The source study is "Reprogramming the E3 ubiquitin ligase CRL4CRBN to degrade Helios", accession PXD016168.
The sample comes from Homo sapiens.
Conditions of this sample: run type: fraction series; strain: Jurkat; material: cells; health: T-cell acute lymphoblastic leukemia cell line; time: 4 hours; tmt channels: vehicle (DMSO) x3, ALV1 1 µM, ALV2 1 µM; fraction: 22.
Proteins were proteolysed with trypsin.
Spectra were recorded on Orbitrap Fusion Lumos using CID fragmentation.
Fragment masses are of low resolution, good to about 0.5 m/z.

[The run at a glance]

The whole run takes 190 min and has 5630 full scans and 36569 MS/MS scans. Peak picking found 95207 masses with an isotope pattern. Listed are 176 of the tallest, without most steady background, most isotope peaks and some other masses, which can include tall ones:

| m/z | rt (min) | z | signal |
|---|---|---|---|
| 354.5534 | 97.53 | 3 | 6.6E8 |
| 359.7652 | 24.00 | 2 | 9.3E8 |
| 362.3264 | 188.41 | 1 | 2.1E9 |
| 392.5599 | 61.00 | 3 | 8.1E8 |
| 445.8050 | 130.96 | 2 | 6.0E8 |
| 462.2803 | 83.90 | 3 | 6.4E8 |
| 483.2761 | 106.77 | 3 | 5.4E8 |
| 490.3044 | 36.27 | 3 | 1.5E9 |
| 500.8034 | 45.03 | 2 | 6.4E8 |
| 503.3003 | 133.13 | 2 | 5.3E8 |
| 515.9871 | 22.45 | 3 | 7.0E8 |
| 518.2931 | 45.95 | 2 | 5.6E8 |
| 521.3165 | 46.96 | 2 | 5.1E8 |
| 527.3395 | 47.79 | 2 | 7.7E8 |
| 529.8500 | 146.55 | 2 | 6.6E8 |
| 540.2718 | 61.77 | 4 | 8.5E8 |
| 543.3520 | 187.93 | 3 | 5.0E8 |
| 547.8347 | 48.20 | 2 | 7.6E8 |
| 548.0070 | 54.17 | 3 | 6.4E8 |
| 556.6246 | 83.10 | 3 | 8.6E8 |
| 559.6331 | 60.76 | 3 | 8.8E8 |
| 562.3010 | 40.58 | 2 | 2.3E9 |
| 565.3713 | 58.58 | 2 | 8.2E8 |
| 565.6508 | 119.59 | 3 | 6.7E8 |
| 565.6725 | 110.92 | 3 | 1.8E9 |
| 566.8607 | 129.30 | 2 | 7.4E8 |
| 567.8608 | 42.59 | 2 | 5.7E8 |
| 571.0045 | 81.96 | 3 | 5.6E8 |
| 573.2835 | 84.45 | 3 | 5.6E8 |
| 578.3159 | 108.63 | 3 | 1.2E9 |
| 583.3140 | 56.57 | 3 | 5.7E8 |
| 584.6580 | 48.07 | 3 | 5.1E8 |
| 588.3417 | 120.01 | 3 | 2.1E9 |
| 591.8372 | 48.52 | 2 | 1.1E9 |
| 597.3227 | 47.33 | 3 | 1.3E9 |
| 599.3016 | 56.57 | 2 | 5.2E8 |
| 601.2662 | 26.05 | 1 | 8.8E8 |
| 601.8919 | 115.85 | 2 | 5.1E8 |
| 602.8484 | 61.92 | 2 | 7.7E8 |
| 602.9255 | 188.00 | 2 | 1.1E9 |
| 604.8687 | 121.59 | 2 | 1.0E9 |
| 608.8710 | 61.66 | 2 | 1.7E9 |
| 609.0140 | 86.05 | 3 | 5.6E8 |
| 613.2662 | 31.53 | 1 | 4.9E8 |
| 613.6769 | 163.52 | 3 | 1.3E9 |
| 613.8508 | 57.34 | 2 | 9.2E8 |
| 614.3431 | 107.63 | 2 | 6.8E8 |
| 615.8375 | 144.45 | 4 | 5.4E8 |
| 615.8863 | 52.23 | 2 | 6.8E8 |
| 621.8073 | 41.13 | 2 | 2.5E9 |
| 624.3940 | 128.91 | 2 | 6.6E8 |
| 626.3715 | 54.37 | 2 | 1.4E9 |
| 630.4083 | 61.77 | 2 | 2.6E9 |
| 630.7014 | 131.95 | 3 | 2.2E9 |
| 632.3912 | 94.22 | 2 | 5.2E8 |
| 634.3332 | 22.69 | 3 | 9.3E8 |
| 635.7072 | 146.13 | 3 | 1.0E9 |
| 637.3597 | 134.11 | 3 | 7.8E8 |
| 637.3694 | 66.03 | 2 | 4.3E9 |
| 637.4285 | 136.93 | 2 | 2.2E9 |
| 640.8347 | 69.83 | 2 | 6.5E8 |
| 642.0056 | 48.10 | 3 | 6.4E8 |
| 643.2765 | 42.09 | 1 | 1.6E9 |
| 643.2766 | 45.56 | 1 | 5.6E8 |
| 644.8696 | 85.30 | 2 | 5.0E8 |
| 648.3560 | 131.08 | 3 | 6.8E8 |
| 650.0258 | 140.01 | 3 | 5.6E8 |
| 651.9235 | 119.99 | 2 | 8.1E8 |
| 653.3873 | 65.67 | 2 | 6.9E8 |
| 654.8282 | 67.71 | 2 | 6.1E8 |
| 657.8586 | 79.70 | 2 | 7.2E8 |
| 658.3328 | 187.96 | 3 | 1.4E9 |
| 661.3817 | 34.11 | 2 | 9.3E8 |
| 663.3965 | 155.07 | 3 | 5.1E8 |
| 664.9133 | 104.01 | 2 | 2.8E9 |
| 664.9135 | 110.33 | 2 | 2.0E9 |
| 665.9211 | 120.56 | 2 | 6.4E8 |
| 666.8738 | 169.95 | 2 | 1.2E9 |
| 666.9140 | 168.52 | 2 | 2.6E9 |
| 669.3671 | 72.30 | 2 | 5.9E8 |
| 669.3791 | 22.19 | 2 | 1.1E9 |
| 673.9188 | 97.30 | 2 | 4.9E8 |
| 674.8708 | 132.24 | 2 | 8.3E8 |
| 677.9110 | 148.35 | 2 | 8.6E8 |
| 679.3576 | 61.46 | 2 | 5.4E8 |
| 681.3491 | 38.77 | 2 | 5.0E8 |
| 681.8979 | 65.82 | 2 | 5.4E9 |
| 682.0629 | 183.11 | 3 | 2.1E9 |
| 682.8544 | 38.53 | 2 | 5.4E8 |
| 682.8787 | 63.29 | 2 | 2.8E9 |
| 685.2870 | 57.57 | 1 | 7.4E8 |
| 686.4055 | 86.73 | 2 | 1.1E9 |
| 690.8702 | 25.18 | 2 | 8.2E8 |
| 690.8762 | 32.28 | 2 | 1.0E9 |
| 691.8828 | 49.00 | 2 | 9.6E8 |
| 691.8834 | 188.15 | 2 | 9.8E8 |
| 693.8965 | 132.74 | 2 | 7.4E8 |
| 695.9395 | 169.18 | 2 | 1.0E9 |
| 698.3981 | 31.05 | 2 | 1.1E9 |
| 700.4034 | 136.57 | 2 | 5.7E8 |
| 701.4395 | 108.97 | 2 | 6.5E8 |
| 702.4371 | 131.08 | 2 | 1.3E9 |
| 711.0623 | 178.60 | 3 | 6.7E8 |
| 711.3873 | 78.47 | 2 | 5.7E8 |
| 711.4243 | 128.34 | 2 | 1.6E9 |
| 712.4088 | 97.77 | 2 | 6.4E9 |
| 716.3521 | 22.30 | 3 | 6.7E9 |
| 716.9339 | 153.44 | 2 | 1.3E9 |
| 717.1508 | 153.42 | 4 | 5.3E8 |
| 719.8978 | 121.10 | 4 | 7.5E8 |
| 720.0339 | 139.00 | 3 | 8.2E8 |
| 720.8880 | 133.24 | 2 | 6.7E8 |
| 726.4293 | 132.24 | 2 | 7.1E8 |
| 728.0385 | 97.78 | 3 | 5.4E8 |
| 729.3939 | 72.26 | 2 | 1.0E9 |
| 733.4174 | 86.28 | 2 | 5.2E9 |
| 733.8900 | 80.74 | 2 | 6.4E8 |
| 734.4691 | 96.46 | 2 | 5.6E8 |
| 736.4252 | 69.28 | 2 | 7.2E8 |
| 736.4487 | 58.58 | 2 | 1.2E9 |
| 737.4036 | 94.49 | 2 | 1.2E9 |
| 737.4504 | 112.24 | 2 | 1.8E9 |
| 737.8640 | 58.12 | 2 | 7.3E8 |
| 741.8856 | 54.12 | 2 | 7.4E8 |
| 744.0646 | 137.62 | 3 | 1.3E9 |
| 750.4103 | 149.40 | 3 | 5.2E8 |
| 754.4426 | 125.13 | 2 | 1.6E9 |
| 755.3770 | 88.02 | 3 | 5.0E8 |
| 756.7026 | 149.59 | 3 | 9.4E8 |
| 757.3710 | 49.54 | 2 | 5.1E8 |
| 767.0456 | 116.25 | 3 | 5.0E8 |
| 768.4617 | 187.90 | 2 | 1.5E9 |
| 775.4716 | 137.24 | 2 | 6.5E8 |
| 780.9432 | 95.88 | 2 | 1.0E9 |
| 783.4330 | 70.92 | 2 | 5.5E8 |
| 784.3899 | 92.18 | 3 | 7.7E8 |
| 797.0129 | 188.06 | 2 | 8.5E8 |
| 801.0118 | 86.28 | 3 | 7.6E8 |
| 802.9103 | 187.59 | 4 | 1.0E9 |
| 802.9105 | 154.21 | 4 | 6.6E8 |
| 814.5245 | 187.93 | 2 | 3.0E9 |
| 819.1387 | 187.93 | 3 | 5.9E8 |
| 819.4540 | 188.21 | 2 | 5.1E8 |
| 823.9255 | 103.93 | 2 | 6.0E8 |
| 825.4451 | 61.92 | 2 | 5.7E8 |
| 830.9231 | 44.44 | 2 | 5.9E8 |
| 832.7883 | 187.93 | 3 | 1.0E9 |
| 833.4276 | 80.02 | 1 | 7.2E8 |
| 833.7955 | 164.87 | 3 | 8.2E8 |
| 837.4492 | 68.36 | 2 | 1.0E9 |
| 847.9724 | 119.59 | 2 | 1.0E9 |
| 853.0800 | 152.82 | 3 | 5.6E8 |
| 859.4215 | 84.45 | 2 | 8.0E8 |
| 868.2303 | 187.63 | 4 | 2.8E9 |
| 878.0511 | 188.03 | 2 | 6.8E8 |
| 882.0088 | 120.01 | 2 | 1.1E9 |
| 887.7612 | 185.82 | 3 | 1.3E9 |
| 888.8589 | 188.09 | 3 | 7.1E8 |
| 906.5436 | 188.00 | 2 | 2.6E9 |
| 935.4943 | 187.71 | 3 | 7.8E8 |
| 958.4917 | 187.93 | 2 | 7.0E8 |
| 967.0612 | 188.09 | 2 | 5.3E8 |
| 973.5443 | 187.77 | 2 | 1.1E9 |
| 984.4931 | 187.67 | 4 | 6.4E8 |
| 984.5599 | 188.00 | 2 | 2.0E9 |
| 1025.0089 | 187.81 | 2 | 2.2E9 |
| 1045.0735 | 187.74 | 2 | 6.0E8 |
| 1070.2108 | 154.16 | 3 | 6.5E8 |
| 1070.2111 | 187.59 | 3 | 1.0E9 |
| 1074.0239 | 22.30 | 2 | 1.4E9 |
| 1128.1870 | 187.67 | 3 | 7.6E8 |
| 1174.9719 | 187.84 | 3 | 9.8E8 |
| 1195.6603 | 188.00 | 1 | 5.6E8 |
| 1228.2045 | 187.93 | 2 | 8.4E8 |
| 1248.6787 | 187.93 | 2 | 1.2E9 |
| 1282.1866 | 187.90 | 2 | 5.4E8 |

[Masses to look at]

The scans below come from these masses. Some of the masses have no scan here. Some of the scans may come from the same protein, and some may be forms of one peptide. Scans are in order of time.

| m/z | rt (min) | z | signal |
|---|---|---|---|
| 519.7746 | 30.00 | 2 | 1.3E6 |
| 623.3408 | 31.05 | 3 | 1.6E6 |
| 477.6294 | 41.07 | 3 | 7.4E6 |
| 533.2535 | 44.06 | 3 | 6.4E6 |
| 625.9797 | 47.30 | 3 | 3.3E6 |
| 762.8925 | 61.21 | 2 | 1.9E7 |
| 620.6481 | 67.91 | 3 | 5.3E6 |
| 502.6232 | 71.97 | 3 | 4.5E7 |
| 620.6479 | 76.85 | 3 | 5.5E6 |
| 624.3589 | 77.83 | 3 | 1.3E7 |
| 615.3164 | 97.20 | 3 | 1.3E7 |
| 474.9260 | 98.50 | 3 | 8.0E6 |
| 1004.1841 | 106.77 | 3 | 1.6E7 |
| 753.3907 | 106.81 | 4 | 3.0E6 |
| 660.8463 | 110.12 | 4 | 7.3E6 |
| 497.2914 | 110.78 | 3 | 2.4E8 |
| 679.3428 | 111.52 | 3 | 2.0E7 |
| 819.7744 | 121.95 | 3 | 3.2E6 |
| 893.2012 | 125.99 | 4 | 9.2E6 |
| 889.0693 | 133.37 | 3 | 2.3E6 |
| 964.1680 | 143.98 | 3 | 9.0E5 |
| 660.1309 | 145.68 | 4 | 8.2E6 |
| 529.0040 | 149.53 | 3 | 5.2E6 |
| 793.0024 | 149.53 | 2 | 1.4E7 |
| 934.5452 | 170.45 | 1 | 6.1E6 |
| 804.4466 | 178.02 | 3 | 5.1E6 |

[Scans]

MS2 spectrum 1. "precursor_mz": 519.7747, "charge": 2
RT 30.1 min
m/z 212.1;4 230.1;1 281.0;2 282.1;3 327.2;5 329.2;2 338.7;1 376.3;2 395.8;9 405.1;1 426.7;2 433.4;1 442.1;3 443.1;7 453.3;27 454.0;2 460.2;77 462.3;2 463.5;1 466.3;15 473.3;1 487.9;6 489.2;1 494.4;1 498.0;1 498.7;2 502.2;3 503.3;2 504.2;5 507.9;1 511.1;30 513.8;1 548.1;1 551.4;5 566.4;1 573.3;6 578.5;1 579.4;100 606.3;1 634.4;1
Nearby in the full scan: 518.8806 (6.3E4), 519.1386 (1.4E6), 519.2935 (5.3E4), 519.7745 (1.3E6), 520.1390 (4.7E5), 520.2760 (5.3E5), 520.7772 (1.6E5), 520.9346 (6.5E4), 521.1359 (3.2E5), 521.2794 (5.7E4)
Interpreted peaks:
395.8  b5^2
442.1  y4-H2O
443.1  y4-NH3
453.3  b6^2
460.2  y4
466.3  b2
511.1  precursor-H2O^2
551.4  a3
573.3  y5
579.4  b3
Potential peptides: {"[TMT6plex]-VHIPNDD": "99%"}

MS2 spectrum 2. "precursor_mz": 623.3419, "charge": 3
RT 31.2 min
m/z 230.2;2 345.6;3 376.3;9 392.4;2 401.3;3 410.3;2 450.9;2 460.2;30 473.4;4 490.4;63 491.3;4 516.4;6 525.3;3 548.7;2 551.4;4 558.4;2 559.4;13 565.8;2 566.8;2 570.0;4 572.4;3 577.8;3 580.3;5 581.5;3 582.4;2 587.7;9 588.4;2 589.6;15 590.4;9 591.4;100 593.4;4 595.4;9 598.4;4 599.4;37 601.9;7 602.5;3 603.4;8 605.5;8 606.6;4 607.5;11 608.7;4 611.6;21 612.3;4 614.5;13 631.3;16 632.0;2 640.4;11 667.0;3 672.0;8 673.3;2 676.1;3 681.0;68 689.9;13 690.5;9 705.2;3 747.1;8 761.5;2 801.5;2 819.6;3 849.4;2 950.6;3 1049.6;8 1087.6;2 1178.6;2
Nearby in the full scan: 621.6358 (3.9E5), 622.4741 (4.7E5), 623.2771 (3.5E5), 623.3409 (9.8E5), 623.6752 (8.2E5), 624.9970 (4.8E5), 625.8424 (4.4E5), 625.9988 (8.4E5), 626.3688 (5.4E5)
Interpreted peaks:
230.2  b2
376.3  y1
410.3  y5^2
473.4  y2-NH3
490.4  y2
491.3  y2 isotope
525.3  b10^2
572.4  y3-NH3
631.3  b12-H2O^2
640.4  b12^2
681.0  b13-H2O^2
689.9  b13^2
690.5  y4
747.1  b14^2
801.5  y5-H2O
819.6  y5
849.4  b8
950.6  b9
1049.6  b10
1178.6  b11
Potential peptides: {"NDVLAHQATVETVNK[TMT6plex]": "99%"}

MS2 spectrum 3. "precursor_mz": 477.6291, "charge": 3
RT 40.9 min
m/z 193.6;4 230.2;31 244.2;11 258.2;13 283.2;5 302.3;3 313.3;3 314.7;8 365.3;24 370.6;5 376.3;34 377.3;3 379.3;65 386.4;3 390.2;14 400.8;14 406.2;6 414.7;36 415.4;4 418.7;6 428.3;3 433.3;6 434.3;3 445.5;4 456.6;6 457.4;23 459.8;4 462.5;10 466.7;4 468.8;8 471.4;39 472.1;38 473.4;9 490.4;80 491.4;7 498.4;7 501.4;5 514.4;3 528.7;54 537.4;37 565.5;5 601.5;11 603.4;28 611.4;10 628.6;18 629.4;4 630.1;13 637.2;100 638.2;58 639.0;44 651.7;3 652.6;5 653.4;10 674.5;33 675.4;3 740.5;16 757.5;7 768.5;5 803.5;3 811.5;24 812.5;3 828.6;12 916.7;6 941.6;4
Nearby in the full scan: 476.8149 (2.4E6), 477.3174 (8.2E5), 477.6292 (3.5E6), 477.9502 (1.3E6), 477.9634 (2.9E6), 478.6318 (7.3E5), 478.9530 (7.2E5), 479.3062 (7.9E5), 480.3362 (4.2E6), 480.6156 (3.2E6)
Interpreted peaks:
258.2  b2^2
302.3  y3^2
314.7  b3^2
376.3  y1
377.3  y1 isotope
379.3  b4^2
386.4  b1
414.7  b5^2
462.5  b6-H2O^2
471.4  b6^2
473.4  y2-NH3
490.4  y2
491.4  y2 isotope
498.4  b2-NH3
528.7  b7^2
603.4  y3
611.4  b3-NH3
674.5  y4
675.4  y4 isotope
740.5  b4-NH3
757.5  b4
803.5  y5
811.5  b5-NH3
812.5  b5-NH3 isotope
828.6  b5
916.7  y6
941.6  b6
Potential peptides: {"[TMT6plex]-RELEALNK[TMT6plex]": "99%"}

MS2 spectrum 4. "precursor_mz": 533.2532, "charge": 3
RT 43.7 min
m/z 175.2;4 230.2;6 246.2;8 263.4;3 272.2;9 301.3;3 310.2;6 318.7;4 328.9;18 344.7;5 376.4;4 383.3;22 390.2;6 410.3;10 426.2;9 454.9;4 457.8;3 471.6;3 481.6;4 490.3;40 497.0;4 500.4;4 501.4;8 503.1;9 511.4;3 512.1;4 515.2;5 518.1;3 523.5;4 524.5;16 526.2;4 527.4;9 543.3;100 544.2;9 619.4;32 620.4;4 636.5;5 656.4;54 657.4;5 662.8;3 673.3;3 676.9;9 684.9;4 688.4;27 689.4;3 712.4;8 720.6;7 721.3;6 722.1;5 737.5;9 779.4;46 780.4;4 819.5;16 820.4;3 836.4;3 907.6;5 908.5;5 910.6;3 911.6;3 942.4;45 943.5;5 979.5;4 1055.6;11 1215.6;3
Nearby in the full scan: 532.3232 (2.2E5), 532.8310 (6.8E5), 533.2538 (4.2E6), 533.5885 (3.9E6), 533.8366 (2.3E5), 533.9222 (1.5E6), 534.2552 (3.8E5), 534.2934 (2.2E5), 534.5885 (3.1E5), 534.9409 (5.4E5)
Interpreted peaks:
175.2  y1
246.2  y2
272.2  y4^2
328.9  y5^2
383.3  y3
410.3  y6^2
490.3  b2 or y7^2
527.4  precursor-H2O^3
543.3  y4
544.2  y4 isotope
619.4  b3
620.4  b3 isotope
636.5  y9^2
656.4  y5
657.4  y5 isotope
676.9  b8^2
712.4  b9^2
779.4  b4
780.4  b4 isotope
819.5  y6
820.4  y6 isotope
942.4  b5
943.5  b5 isotope
979.5  y7
1055.6  b6
1215.6  b7
Potential peptides: {"[TMT6plex]-PYEC[Carbamidomethyl]YIC[Carbamidomethyl]HAR": "99%"}

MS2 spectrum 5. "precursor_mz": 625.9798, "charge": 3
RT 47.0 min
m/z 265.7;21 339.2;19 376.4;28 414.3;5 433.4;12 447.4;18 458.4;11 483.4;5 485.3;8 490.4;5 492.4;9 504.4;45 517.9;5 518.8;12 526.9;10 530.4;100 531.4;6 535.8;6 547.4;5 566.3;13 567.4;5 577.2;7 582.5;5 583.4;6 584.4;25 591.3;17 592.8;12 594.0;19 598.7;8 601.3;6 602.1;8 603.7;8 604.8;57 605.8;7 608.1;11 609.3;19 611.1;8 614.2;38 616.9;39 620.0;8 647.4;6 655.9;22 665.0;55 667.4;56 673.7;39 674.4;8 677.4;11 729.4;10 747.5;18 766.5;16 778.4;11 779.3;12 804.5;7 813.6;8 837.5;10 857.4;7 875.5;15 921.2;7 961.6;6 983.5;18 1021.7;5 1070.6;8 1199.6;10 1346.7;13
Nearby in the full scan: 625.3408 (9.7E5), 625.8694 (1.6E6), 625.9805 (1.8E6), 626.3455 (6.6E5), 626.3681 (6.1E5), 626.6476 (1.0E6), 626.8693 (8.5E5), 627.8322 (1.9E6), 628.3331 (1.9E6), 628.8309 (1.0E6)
Interpreted peaks:
265.7  y3^2
339.2  y4^2
376.4  y1
433.4  y2
447.4  y6^2
483.4  b6-H2O^2
490.4  b2
492.4  b6^2
526.9  b7-H2O^2
530.4  y3
531.4  y3 isotope
535.8  b7^2
591.3  b8-H2O^2
620.0  precursor-H2O^3
665.0  b9-H2O^2
673.7  b9^2
677.4  y4
875.5  y6-H2O
983.5  b6
1070.6  b7
1199.6  b8
1346.7  b9
Potential peptides: {"[TMT6plex]-LM[Oxidation]YDNTSEM[Oxidation]PGK[TMT6plex]": "99%"}

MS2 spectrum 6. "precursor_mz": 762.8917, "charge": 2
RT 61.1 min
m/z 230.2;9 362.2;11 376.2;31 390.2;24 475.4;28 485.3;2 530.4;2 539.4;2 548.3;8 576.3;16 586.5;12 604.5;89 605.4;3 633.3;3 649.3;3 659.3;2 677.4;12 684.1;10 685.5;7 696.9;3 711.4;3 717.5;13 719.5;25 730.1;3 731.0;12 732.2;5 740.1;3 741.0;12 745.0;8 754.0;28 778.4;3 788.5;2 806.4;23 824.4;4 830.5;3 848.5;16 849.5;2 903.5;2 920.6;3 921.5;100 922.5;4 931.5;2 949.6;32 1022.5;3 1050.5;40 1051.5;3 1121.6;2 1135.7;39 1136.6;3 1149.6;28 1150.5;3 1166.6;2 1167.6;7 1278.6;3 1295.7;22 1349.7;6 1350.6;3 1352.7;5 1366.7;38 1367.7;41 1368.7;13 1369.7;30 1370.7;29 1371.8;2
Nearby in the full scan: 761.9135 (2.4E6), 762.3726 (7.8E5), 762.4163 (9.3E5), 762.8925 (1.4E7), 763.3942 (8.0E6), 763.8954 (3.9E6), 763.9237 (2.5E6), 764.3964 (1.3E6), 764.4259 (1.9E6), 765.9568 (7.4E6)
Interpreted peaks:
362.2  a1
376.2  y1
390.2  b1
475.4  y2
548.3  a2
576.3  b2
586.5  y3-H2O
604.5  y3
605.4  y3 isotope
649.3  a3
659.3  b3-H2O
677.4  b3
719.5  y4
754.0  precursor-H2O^2
778.4  a4
788.5  b4-H2O
806.4  b4
830.5  y5-H2O
848.5  y5
849.5  y5 isotope
903.5  b5-H2O
921.5  b5
922.5  b5 isotope
931.5  y6-H2O
949.6  y6
1022.5  a6
1050.5  b6
1051.5  b6 isotope
1121.6  a7
1135.7  y7
1136.6  y7 isotope
1149.6  b7
1150.5  b7 isotope
Potential peptides: {"[TMT6plex]-C[Carbamidomethyl]WTEDEVK[TMT6plex]": "99%"}

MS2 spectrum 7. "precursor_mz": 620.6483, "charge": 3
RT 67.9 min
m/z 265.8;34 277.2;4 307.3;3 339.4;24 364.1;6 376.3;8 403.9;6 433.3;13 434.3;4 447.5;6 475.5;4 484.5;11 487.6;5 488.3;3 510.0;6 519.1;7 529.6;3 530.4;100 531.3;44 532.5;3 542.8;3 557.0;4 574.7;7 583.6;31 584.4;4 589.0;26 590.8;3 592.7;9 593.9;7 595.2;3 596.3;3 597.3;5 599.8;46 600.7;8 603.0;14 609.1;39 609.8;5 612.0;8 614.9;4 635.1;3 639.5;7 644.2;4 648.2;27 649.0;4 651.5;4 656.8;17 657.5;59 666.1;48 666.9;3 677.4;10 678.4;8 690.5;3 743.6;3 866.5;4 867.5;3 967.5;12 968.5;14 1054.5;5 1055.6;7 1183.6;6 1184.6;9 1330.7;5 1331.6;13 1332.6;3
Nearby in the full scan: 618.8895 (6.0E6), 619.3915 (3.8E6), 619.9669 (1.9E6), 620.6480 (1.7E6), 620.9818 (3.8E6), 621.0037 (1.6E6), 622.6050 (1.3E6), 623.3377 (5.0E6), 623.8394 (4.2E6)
Against scan 5, the neutral mass is about 15.99 Da lighter. The peaks in common include scan 5's y1, y2, y3, y3^2, y4, y4^2 and y6^2. Shifted by that mass, divided by the ion's charge: scan 5's b6 to 967.5, b6^2 to 484.5, b7 to 1054.5, b8 to 1183.6, b9 to 1330.7.
Interpreted peaks:
265.8  y3^2
339.4  y4^2
376.3  y1
403.9  y5^2
433.3  y2
434.3  y2 isotope
447.5  y6^2
484.5  b6^2
530.4  y3
531.3  y3 isotope
583.6  b8-H2O^2
592.7  b8^2
656.8  b9-H2O^2
666.1  b9^2
677.4  y4
866.5  b5
867.5  b5 isotope
967.5  b6
1054.5  b7
1183.6  b8
1330.7  b9
Potential peptides: {"[TMT6plex]-LMYDNTSEM[Oxidation]PGK[TMT6plex]": "99%"}

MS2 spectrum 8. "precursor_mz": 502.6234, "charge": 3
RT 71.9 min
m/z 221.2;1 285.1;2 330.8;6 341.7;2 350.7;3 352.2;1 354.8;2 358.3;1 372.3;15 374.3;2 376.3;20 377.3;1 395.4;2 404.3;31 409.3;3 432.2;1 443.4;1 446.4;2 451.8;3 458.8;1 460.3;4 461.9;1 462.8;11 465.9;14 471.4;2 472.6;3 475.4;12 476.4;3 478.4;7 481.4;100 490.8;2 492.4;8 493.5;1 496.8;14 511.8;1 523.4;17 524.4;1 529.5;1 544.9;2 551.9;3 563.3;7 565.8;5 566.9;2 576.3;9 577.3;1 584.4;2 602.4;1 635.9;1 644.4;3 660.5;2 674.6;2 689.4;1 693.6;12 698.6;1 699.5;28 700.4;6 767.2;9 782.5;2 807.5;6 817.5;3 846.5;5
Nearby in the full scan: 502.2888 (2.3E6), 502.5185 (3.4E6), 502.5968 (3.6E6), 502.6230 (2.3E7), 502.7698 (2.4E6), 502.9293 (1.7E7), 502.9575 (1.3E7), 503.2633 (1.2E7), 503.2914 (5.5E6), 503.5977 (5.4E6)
Interpreted peaks:
330.8  y3^2
376.3  y1
377.3  y1 isotope
404.3  y4^2
492.4  b6^2
496.8  precursor-H2O^3
523.4  y2
524.4  y2 isotope
584.4  b3
660.5  y3
699.5  b4
700.4  b4 isotope
807.5  y4
846.5  b5
Potential peptides: {"[TMT6plex]-QLLDM[Oxidation]HFK[TMT6plex]": "99%"}

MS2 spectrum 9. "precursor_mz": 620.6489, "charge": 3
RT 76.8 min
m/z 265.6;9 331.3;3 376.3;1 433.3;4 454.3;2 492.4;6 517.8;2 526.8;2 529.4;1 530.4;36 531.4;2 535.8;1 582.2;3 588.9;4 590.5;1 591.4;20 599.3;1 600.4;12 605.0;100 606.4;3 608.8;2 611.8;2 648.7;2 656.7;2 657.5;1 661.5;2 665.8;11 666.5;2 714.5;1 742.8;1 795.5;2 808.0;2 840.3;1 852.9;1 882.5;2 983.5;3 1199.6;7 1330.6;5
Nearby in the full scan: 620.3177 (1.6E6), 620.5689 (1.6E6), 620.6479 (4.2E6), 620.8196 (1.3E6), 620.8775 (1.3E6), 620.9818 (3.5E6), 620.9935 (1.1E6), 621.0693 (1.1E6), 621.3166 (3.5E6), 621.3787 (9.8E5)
Same precursor as scan 7, but 9 min later. A modification may sit on another residue here, which would move the fragments between the two sites. Recurring here: that scan's b9, b9^2, y1, y2, y3 and y3^2.
Interpreted peaks:
265.6  y3^2
331.3  y4^2
376.3  y1
433.3  y2
492.4  b6^2
526.8  b7-H2O^2
530.4  y3
531.4  y3 isotope
591.4  b8-H2O^2
600.4  b8^2
661.5  y4
665.8  b9^2
983.5  b6
1199.6  b8
1330.6  b9
Potential peptides: {"[TMT6plex]-LM[Oxidation]YDNTSEMPGK[TMT6plex]": "99%"}

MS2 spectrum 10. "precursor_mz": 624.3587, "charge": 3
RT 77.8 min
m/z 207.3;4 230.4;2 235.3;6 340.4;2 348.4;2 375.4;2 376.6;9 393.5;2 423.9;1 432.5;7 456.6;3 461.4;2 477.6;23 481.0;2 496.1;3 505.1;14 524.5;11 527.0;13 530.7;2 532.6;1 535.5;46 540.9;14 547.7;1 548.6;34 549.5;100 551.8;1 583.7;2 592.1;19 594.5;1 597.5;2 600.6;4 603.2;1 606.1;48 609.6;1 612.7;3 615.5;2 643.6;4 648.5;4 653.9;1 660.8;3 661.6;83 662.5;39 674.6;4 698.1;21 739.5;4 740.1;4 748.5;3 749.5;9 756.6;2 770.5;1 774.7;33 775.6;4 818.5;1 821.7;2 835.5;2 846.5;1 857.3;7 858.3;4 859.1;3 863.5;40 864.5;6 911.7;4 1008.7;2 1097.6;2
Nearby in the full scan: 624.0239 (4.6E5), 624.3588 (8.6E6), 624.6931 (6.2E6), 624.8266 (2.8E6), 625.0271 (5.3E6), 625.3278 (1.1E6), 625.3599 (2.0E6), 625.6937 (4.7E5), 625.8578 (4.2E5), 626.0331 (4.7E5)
Interpreted peaks:
376.6  y1
393.5  b1
456.6  y6^2
477.6  y2
481.0  b6^2
496.1  y7-H2O^2
505.1  y7^2
524.5  b2
548.6  y3
549.5  b7^2
606.1  b8^2
643.6  y4-H2O
661.6  y4
674.6  y10^2
698.1  b10^2
748.5  b11^2
749.5  b4
774.7  y5
775.6  y5 isotope
863.5  b5
864.5  b5 isotope
911.7  y6
Potential peptides: {"[TMT6plex]-YMPQNPHIIATK[TMT6plex]": "99%"}

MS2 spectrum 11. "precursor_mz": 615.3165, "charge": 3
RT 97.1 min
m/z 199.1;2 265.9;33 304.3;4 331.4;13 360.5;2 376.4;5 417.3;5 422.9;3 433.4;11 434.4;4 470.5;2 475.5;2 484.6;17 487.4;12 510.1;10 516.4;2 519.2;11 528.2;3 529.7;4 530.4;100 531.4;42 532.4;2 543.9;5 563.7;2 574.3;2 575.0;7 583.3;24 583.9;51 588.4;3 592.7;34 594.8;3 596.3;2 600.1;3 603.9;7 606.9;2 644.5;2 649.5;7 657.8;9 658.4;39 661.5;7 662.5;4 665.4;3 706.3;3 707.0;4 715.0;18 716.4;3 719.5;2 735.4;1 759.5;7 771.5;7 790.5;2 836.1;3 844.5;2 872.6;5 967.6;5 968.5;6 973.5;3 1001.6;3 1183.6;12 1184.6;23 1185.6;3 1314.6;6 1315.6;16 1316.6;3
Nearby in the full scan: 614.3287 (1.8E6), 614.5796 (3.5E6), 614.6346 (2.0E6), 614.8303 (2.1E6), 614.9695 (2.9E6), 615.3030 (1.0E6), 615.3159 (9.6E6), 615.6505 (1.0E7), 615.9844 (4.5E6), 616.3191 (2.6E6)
Compared with scan 7, this peptide measures about 16.00 Da lighter. Recurring here: scan 7's b6, b6^2, b8, b8^2, y1, y2, y3 and y3^2. Shifted by that mass, divided by the ion's charge: scan 7's b9 to 1314.6, b9^2 to 657.8, y4 to 661.5, y4^2 to 331.4.
Interpreted peaks:
265.9  y3^2
331.4  y4^2
376.4  y1
433.4  y2
434.4  y2 isotope
484.6  b6^2
519.2  b7-H2O^2 or b7-NH3^2
530.4  y3
531.4  y3 isotope
583.3  b8-H2O^2
592.7  b8^2
644.5  y4-NH3
657.8  b9^2
661.5  y4
662.5  y4 isotope
790.5  y5
967.6  b6
1183.6  b8
1314.6  b9
Potential peptides: {"[TMT6plex]-LMYDNTSEMPGK[TMT6plex]": "99%"}

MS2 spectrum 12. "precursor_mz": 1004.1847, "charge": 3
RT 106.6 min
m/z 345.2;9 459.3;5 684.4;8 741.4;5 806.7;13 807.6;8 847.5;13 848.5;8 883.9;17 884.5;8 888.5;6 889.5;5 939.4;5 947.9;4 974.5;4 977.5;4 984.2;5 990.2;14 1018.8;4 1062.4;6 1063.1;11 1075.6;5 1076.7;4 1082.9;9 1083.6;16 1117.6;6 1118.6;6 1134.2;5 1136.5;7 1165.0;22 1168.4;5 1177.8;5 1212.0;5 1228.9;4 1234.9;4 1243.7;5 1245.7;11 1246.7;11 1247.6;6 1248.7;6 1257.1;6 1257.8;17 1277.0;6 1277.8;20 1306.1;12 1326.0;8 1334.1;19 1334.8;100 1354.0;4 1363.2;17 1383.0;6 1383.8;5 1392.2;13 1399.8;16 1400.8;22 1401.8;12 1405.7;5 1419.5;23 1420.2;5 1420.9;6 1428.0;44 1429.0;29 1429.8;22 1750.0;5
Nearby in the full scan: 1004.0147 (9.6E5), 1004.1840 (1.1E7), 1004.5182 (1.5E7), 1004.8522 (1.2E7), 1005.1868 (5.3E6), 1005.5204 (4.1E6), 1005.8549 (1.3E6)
Interpreted peaks:
345.2  b1
459.3  b3
684.4  b5
741.4  b6
806.7  b13^2
847.5  y7
848.5  y7 isotope
888.5  b7
947.9  y16^2
1062.4  y18^2
1075.6  y9
1076.7  y9 isotope
1082.9  b18^2
1117.6  b9
1245.7  b10
1277.0  y22^2
1334.1  y24^2
1399.8  y12
Potential peptides: {"[TMT6plex]-DGGPQGFTQQPLRPNLVETSC[Carbamidomethyl]PNIR": "90%"}

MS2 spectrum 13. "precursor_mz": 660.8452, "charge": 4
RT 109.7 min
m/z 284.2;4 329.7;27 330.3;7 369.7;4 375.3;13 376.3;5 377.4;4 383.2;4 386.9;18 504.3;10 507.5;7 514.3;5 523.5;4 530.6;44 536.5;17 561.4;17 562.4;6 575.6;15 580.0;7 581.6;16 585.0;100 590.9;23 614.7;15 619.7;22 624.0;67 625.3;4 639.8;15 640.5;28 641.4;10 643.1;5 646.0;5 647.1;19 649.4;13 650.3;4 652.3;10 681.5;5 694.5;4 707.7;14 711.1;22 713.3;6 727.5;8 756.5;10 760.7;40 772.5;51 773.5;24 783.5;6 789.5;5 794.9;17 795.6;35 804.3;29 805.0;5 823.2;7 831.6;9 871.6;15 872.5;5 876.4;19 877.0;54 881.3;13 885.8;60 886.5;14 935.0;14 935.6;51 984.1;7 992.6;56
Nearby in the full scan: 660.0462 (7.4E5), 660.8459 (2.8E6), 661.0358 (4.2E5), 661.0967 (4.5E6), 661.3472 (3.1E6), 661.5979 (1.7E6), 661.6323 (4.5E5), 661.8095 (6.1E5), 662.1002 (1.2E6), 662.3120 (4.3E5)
Interpreted peaks:
329.7  y6^2
375.3  y3
504.3  y4
523.5  b7^2
536.5  b12^3
561.4  y5 or y10^2
580.0  b8^2
590.9  b13^3
624.0  b14^3 or y16^3
711.1  b10^2
760.7  b11^2
772.5  y7
773.5  y7 isotope
794.9  b12-H2O^2
804.3  b12^2
871.6  y8
872.5  y8 isotope
876.4  b13-H2O^2
885.8  b13^2
935.0  b14^2
935.6  y16^2
Potential peptides: {"[TMT6plex]-DSPLEHHLYVVSYVNPGEVTR": "99%"}

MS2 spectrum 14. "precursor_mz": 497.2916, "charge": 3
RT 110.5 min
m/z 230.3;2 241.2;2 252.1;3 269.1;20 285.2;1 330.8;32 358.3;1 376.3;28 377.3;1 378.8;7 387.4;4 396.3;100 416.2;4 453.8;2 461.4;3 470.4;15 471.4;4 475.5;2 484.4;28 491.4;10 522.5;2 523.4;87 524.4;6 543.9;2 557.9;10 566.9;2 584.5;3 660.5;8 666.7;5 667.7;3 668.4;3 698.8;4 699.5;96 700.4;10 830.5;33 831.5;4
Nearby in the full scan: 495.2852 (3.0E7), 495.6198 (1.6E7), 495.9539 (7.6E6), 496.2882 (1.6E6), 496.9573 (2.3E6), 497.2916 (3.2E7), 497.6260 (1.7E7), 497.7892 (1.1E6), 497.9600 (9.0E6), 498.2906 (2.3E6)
Relative to scan 8, the neutral mass is about 16.00 Da lighter. Shared peaks include that scan's b3, b4, y1, y2, y3 and y3^2. Shifted by that mass, divided by the ion's charge: that scan's b5 to 830.5, b6^2 to 484.4, y4^2 to 396.3.
Interpreted peaks:
330.8  y3^2
376.3  y1
377.3  y1 isotope
396.3  y4^2
453.8  y5^2
471.4  b2
475.5  b6-H2O^2
484.4  b6^2
491.4  precursor-H2O^3
523.4  y2
524.4  y2 isotope
557.9  b7^2 or y7-H2O^2
566.9  y7^2
584.5  b3
660.5  y3
699.5  b4
700.4  b4 isotope
830.5  b5
831.5  b5 isotope
Potential peptides: {"[TMT6plex]-QLLDMHFK[TMT6plex]": "99%"}

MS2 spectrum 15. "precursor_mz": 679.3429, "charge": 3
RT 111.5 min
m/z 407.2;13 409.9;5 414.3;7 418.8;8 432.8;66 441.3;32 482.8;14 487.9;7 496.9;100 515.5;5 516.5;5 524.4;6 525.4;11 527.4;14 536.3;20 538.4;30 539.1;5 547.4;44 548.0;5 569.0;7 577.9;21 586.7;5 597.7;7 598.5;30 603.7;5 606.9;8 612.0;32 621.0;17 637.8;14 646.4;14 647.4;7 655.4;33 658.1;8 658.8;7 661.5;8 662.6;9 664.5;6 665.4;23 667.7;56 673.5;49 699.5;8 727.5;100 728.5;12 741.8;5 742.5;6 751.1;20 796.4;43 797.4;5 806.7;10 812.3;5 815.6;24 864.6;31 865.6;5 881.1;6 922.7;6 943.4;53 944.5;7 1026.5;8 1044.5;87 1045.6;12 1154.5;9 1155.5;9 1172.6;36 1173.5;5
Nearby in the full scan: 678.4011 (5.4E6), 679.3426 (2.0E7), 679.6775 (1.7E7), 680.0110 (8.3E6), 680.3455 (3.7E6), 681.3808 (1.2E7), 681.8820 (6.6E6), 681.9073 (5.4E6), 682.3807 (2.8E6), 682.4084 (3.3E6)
Interpreted peaks:
407.2  y3
414.3  b2
432.8  b6^2
487.9  b7-H2O^2
496.9  b7^2
527.4  b3
536.3  y4
538.4  b8-H2O^2
547.4  b8^2
577.9  y9-H2O^2
586.7  y9^2
598.5  b4
612.0  b9-H2O^2
621.0  b9^2
646.4  y10-H2O^2
655.4  y10^2
665.4  y5
673.5  precursor-H2O^3
699.5  a5
727.5  b5
728.5  b5 isotope
751.1  b11^2
796.4  y6
797.4  y6 isotope
815.6  b12^2
864.6  b6
865.6  b6 isotope
881.1  b13^2
943.4  y7
944.5  y7 isotope
1026.5  y8-H2O
1044.5  y8
1045.6  y8 isotope
1154.5  y9-H2O
1172.6  y9
1173.5  y9 isotope
Potential peptides: {"[TMT6plex]-ALIAEHQTFMEEMTR": "99%"}

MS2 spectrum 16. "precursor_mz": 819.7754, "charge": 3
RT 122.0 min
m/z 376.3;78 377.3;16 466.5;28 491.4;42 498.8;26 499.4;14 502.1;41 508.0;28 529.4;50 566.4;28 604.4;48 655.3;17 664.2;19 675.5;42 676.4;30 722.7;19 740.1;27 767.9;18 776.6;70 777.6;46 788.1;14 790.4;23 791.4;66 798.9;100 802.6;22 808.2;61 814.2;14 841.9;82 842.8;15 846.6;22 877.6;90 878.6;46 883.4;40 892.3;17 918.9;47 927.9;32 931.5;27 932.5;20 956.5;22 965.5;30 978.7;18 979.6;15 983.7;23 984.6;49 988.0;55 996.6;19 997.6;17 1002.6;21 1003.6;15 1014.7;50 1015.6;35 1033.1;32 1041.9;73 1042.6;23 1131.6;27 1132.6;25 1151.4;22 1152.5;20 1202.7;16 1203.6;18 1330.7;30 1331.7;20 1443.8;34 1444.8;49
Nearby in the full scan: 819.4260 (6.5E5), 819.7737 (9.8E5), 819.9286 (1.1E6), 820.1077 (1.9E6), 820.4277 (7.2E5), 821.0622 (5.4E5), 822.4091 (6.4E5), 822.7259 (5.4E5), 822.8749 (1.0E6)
Interpreted peaks:
376.3  y1
377.3  y1 isotope
466.5  b6^2
491.4  y2
508.0  y7^2
529.4  b3
604.4  y3
664.2  y10^2
675.5  y4
722.7  b11^2
776.6  y5
777.6  y5 isotope
790.4  a5
814.2  precursor-H2O^3
841.9  b13^2
877.6  y6
878.6  y6 isotope
892.3  b14^2
927.9  b15^2
931.5  b6
932.5  b6 isotope
965.5  y15^2
996.6  y7-H2O
1002.6  b7
1003.6  b7 isotope
1014.7  y7
1015.6  y7 isotope
1041.9  b17^2
1131.6  b8
1202.7  b9
1330.7  b10
1331.7  b10 isotope
1443.8  b11
Potential peptides: {"[TMT6plex]-ALDC[Carbamidomethyl]ELAEAQLHTTAIDK[TMT6plex]": "99%"}

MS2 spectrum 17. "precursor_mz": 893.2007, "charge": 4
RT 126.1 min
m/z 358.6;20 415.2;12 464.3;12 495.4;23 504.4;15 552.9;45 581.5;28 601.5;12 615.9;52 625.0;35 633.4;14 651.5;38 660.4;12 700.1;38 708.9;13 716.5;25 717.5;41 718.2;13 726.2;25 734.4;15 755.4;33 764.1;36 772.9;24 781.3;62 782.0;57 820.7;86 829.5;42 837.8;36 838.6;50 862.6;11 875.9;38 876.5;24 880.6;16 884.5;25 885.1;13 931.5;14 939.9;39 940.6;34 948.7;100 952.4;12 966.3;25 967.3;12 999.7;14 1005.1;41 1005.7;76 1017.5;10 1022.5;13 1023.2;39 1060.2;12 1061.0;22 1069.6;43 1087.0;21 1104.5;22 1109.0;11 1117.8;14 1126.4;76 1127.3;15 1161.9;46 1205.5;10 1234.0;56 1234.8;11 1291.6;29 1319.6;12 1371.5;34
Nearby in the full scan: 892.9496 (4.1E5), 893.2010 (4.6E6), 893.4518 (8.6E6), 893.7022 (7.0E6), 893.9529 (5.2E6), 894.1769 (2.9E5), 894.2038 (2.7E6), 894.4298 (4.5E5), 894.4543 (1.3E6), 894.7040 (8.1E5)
Interpreted peaks:
415.2  b5^2
464.3  b2
495.4  b6^2
504.4  y2
552.9  b7^2
581.5  b8^2
601.5  b3
625.0  b9^2
633.4  y3
660.4  b10^2
700.1  y10^2
716.5  b4 or y4-H2O
717.5  b11^2
734.4  y4
764.1  y11^2
781.3  b12^2
820.7  y12^2
829.5  b5
837.8  b13^2
862.6  y5
884.5  y13^2
948.7  y14^2
952.4  y23^3
966.3  b15^2
999.7  y6
1005.1  y15^2
1022.5  b16^2
1087.0  b17^2
1104.5  b7
1126.4  y17^2
1161.9  y18^2
1205.5  y19^2
1234.0  y20^2
1291.6  y21^2 or a10
1319.6  b10
1371.5  y22^2
Potential peptides: {"[TMT6plex]-AYHDLC[Carbamidomethyl]DGSANQLQQLQSQLAHQTEQK[TMT6plex]": "99%"}

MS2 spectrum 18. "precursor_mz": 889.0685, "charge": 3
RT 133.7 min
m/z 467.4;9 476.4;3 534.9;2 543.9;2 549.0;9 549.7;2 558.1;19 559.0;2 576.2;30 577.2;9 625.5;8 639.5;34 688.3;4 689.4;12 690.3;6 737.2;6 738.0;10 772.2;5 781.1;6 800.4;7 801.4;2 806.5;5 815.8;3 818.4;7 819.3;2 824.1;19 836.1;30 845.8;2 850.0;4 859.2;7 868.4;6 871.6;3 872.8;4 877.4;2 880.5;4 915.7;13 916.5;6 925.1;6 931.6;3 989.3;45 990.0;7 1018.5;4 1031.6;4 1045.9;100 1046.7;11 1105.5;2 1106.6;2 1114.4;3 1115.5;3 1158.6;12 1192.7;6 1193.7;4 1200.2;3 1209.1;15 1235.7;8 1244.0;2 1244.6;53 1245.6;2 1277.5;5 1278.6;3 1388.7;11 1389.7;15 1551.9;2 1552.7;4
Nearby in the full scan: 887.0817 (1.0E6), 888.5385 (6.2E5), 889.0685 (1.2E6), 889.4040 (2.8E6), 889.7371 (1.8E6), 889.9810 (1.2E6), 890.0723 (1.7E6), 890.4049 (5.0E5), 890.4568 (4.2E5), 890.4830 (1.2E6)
Interpreted peaks:
467.4  b5-H2O^2
476.4  b5^2
549.0  b6-H2O^2
558.1  b6^2 or y5-H2O
576.2  y5
577.2  y5 isotope
639.5  b7^2
689.4  y6
781.1  b10^2
800.4  y7-H2O
801.4  y7-H2O isotope
818.4  y7
819.3  y7 isotope
824.1  b11^2
915.7  b13-H2O^2
931.6  y8
989.3  b14^2
1018.5  y9
1045.9  b15^2
1105.5  y10
1114.4  b6
1192.7  y11
1193.7  y11 isotope
1244.0  b19^2
1277.5  b7
1278.6  b7 isotope
1388.7  y13
1551.9  y14
Potential peptides: {"[TMT6plex]-HC[Carbamidomethyl]YC[Carbamidomethyl]TYYPVSSSIELPQTAC[Carbamidomethyl]": "99%"}

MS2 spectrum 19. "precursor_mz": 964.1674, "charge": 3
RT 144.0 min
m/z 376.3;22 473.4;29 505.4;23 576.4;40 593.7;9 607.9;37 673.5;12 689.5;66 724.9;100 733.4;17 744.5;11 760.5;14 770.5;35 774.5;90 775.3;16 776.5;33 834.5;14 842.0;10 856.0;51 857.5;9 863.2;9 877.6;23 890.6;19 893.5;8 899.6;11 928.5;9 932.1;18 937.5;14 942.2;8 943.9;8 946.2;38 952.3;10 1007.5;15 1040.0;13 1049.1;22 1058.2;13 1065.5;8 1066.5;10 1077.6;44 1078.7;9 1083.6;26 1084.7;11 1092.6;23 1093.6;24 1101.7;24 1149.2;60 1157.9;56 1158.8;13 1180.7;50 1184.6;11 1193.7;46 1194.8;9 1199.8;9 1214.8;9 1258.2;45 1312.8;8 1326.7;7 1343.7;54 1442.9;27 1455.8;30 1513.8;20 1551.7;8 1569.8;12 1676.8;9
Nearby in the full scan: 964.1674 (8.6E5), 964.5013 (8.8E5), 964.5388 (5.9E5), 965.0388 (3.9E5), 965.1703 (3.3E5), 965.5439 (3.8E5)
Interpreted peaks:
376.3  y1
505.4  y2
576.4  y3
607.9  b9^2
689.5  y4
724.9  b11^2
774.5  b12^2 or b5-H2O
776.5  y5
856.0  b13^2
877.6  y6
890.6  b14-H2O^2
893.5  b6
899.6  b14^2
1007.5  b16^2
1049.1  b17-H2O^2
1058.2  b17^2
1077.6  b8
1078.7  b8 isotope
1092.6  b18-H2O^2
1093.6  y8
1101.7  b18^2
1149.2  b19-H2O^2
1157.9  b19^2
1180.7  y9
1193.7  b20^2
1214.8  b9
1258.2  b21^2
1326.7  y10-NH3
1343.7  y10
1442.9  y11
1513.8  y12
1676.8  y13
Potential peptides: {"[TMT6plex]-DIYGNTALHYAVYSESTSLAEK[TMT6plex]": "99%"}

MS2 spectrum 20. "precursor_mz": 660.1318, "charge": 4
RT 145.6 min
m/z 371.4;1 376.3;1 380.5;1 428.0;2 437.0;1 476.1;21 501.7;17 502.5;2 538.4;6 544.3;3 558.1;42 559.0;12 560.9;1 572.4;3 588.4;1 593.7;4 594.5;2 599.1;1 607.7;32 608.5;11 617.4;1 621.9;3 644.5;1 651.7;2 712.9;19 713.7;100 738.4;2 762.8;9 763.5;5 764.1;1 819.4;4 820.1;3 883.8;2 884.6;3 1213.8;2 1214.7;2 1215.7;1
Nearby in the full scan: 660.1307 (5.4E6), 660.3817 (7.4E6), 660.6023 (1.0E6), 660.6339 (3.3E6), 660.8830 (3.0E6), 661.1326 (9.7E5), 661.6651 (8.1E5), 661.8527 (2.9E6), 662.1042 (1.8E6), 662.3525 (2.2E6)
Interpreted peaks:
501.7  b7^2
558.1  b8^2
572.4  y8^2
607.7  b9^2
712.9  y11^2
762.8  y12^2
819.4  y13^2
Potential peptides: {"[TMT6plex]-GHFTSLELVPPSTLTTTHLK[TMT6plex]": "90%"}

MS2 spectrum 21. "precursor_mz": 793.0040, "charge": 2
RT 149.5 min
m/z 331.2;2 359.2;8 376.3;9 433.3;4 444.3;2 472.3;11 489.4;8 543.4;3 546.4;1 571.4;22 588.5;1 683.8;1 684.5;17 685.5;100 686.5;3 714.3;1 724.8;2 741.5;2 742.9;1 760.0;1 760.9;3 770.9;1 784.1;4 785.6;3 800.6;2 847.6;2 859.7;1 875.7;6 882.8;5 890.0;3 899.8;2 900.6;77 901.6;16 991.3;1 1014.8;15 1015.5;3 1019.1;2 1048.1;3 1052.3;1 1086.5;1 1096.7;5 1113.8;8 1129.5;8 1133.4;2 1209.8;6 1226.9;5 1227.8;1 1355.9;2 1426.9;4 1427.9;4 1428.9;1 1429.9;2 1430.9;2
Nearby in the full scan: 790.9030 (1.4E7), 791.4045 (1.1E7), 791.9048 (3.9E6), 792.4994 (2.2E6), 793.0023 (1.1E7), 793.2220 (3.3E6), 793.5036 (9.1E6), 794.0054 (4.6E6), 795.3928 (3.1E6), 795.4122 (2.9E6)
Interpreted peaks:
359.2  b1
376.3  y1
444.3  a2
472.3  b2
489.4  y2
543.4  a3
571.4  b3
588.5  y3
684.5  b4
685.5  y4
686.5  y4 isotope
784.1  precursor-H2O^2
785.6  b5
800.6  y5
900.6  b6
901.6  y6
1014.8  y7
1113.8  y8
1226.9  y9
1227.8  y9 isotope
Potential peptides: {"[TMT6plex]-ELVITDPVIK[TMT6plex]": "99%"}

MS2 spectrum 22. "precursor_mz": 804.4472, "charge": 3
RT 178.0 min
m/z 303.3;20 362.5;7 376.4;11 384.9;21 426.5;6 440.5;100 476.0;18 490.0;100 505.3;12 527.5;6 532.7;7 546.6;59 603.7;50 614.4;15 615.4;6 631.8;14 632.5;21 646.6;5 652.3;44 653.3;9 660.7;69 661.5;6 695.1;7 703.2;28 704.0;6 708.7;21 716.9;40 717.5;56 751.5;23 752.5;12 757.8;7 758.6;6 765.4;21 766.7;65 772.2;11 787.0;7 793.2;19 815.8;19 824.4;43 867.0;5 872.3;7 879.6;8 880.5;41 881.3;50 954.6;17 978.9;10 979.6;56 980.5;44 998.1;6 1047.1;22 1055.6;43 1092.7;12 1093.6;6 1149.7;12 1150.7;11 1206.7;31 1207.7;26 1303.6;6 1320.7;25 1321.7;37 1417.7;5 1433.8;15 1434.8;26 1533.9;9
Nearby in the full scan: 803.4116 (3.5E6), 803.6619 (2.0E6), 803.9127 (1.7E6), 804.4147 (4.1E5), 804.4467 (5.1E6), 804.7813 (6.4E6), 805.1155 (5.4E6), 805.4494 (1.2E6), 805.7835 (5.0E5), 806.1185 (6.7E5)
Interpreted peaks:
303.3  y2
376.4  b5^2
440.5  b6^2
490.0  b7^2
505.3  y4
527.5  b3
546.6  b8^2
603.7  b9^2 or y11^2
614.4  b4
615.4  b4 isotope
631.8  b10^2
652.3  y5
653.3  y5 isotope
660.7  b11^2 or y12^2
716.9  b12^2
751.5  b5
752.5  b5 isotope
765.4  y6
766.7  b13^2
824.4  b14^2
879.6  b6
880.5  y7
978.9  y18^2
979.6  y8
980.5  y8 isotope
1055.6  b18^2
1092.7  y9
1093.6  y9 isotope
1149.7  y10
1150.7  y10 isotope
1206.7  y11
1207.7  y11 isotope
1320.7  y12
1433.8  y13
Potential peptides: {"[TMT6plex]-IIASHQVLNGGIVDIFSDQR": "99%"}

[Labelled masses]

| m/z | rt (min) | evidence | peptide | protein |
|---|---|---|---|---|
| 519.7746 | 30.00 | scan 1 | [TMT6plex]-VHIPNDD | RBBP7 |
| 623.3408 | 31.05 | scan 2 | NDVLAHQATVETVNK[TMT6plex] | MACF1 |
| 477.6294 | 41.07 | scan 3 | [TMT6plex]-RELEALNK[TMT6plex] | MACF1 |
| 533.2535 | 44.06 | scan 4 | [TMT6plex]-PYEC[Carbamidomethyl]YIC[Carbamidomethyl]HAR | CTCF |
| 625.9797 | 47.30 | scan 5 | [TMT6plex]-LM[Oxidation]YDNTSEM[Oxidation]PGK[TMT6plex] | UBR1 |
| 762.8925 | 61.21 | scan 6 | [TMT6plex]-C[Carbamidomethyl]WTEDEVK[TMT6plex] | RERE |
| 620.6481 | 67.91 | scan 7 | [TMT6plex]-LMYDNTSEM[Oxidation]PGK[TMT6plex] | UBR1 |
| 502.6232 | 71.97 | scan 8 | [TMT6plex]-QLLDM[Oxidation]HFK[TMT6plex] | CTCF |
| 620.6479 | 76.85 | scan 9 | [TMT6plex]-LM[Oxidation]YDNTSEMPGK[TMT6plex] | UBR1 |
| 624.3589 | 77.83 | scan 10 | [TMT6plex]-YMPQNPHIIATK[TMT6plex] | RBBP7 |
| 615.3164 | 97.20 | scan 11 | [TMT6plex]-LMYDNTSEMPGK[TMT6plex] | UBR1 |
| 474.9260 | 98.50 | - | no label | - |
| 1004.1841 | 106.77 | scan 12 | [TMT6plex]-DGGPQGFTQQPLRPNLVETSC[Carbamidomethyl]PNIR | DPP8 |
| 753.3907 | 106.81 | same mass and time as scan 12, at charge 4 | [TMT6plex]-DGGPQGFTQQPLRPNLVETSC[Carbamidomethyl]PNIR | DPP8 |
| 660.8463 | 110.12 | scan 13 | [TMT6plex]-DSPLEHHLYVVSYVNPGEVTR | DPP8 |
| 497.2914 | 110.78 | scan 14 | [TMT6plex]-QLLDMHFK[TMT6plex] | CTCF |
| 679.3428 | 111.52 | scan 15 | [TMT6plex]-ALIAEHQTFMEEMTR | MACF1 (or a close relative) |
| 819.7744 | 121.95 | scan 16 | [TMT6plex]-ALDC[Carbamidomethyl]ELAEAQLHTTAIDK[TMT6plex] | UBR1 |
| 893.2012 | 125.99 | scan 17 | [TMT6plex]-AYHDLC[Carbamidomethyl]DGSANQLQQLQSQLAHQTEQK[TMT6plex] | MACF1 |
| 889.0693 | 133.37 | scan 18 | [TMT6plex]-HC[Carbamidomethyl]YC[Carbamidomethyl]TYYPVSSSIELPQTAC[Carbamidomethyl] | MBNL2 |
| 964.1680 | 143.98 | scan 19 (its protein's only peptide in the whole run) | [TMT6plex]-DIYGNTALHYAVYSESTSLAEK[TMT6plex] | ANKRD20A8P (or a close relative) (rests on one peptide) |
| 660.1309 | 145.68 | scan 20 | [TMT6plex]-GHFTSLELVPPSTLTTTHLK[TMT6plex] | MACF1 |
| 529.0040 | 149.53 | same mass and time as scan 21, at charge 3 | [TMT6plex]-ELVITDPVIK[TMT6plex] | RERE |
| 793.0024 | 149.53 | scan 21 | [TMT6plex]-ELVITDPVIK[TMT6plex] | RERE |
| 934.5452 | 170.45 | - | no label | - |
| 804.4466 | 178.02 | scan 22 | [TMT6plex]-IIASHQVLNGGIVDIFSDQR | MACF1 |

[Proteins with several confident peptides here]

- Scans 1 and 10: 2 peptides of Histone-binding protein RBBP7 (RBBP7, Q16576). These scans cover residues 83-89 and 131-142 of its 425 residues.
- Scans 2, 3, 15, 17, 20 and 22: 6 peptides of Microtubule-actin cross-linking factor 1, isoforms 1/2/3/4/5 (MACF1, Q9UPN3). These scans cover residues 530-549, 1517-1543, 2725-2744, 5205-5212, 6271-6285 and 6918-6932 of its 7388 residues. 1 of the peptides could also come from a close relative.
- Scans 4, 8 and 14: 2 peptides of Transcriptional repressor CTCF (CTCF, P49711). These scans cover residues 406-415 and 536-543 of its 727 residues.
- Scans 5, 7, 9, 11 and 16: 2 peptides of E3 ubiquitin-protein ligase UBR1 (UBR1, Q8IWV7). These scans cover residues 248-265 and 1050-1061 of its 1749 residues.
- Scans 6 and 21: 2 peptides of Arginine-glutamic acid dipeptide repeats protein (RERE, Q9P2R6). These scans cover residues 214-223 and 395-402 of its 1566 residues.
- Scans 12 and 13: 2 peptides of Dipeptidyl peptidase 8 (DPP8, Q6V1X1). These scans cover residues 191-215 and 545-565 of its 898 residues.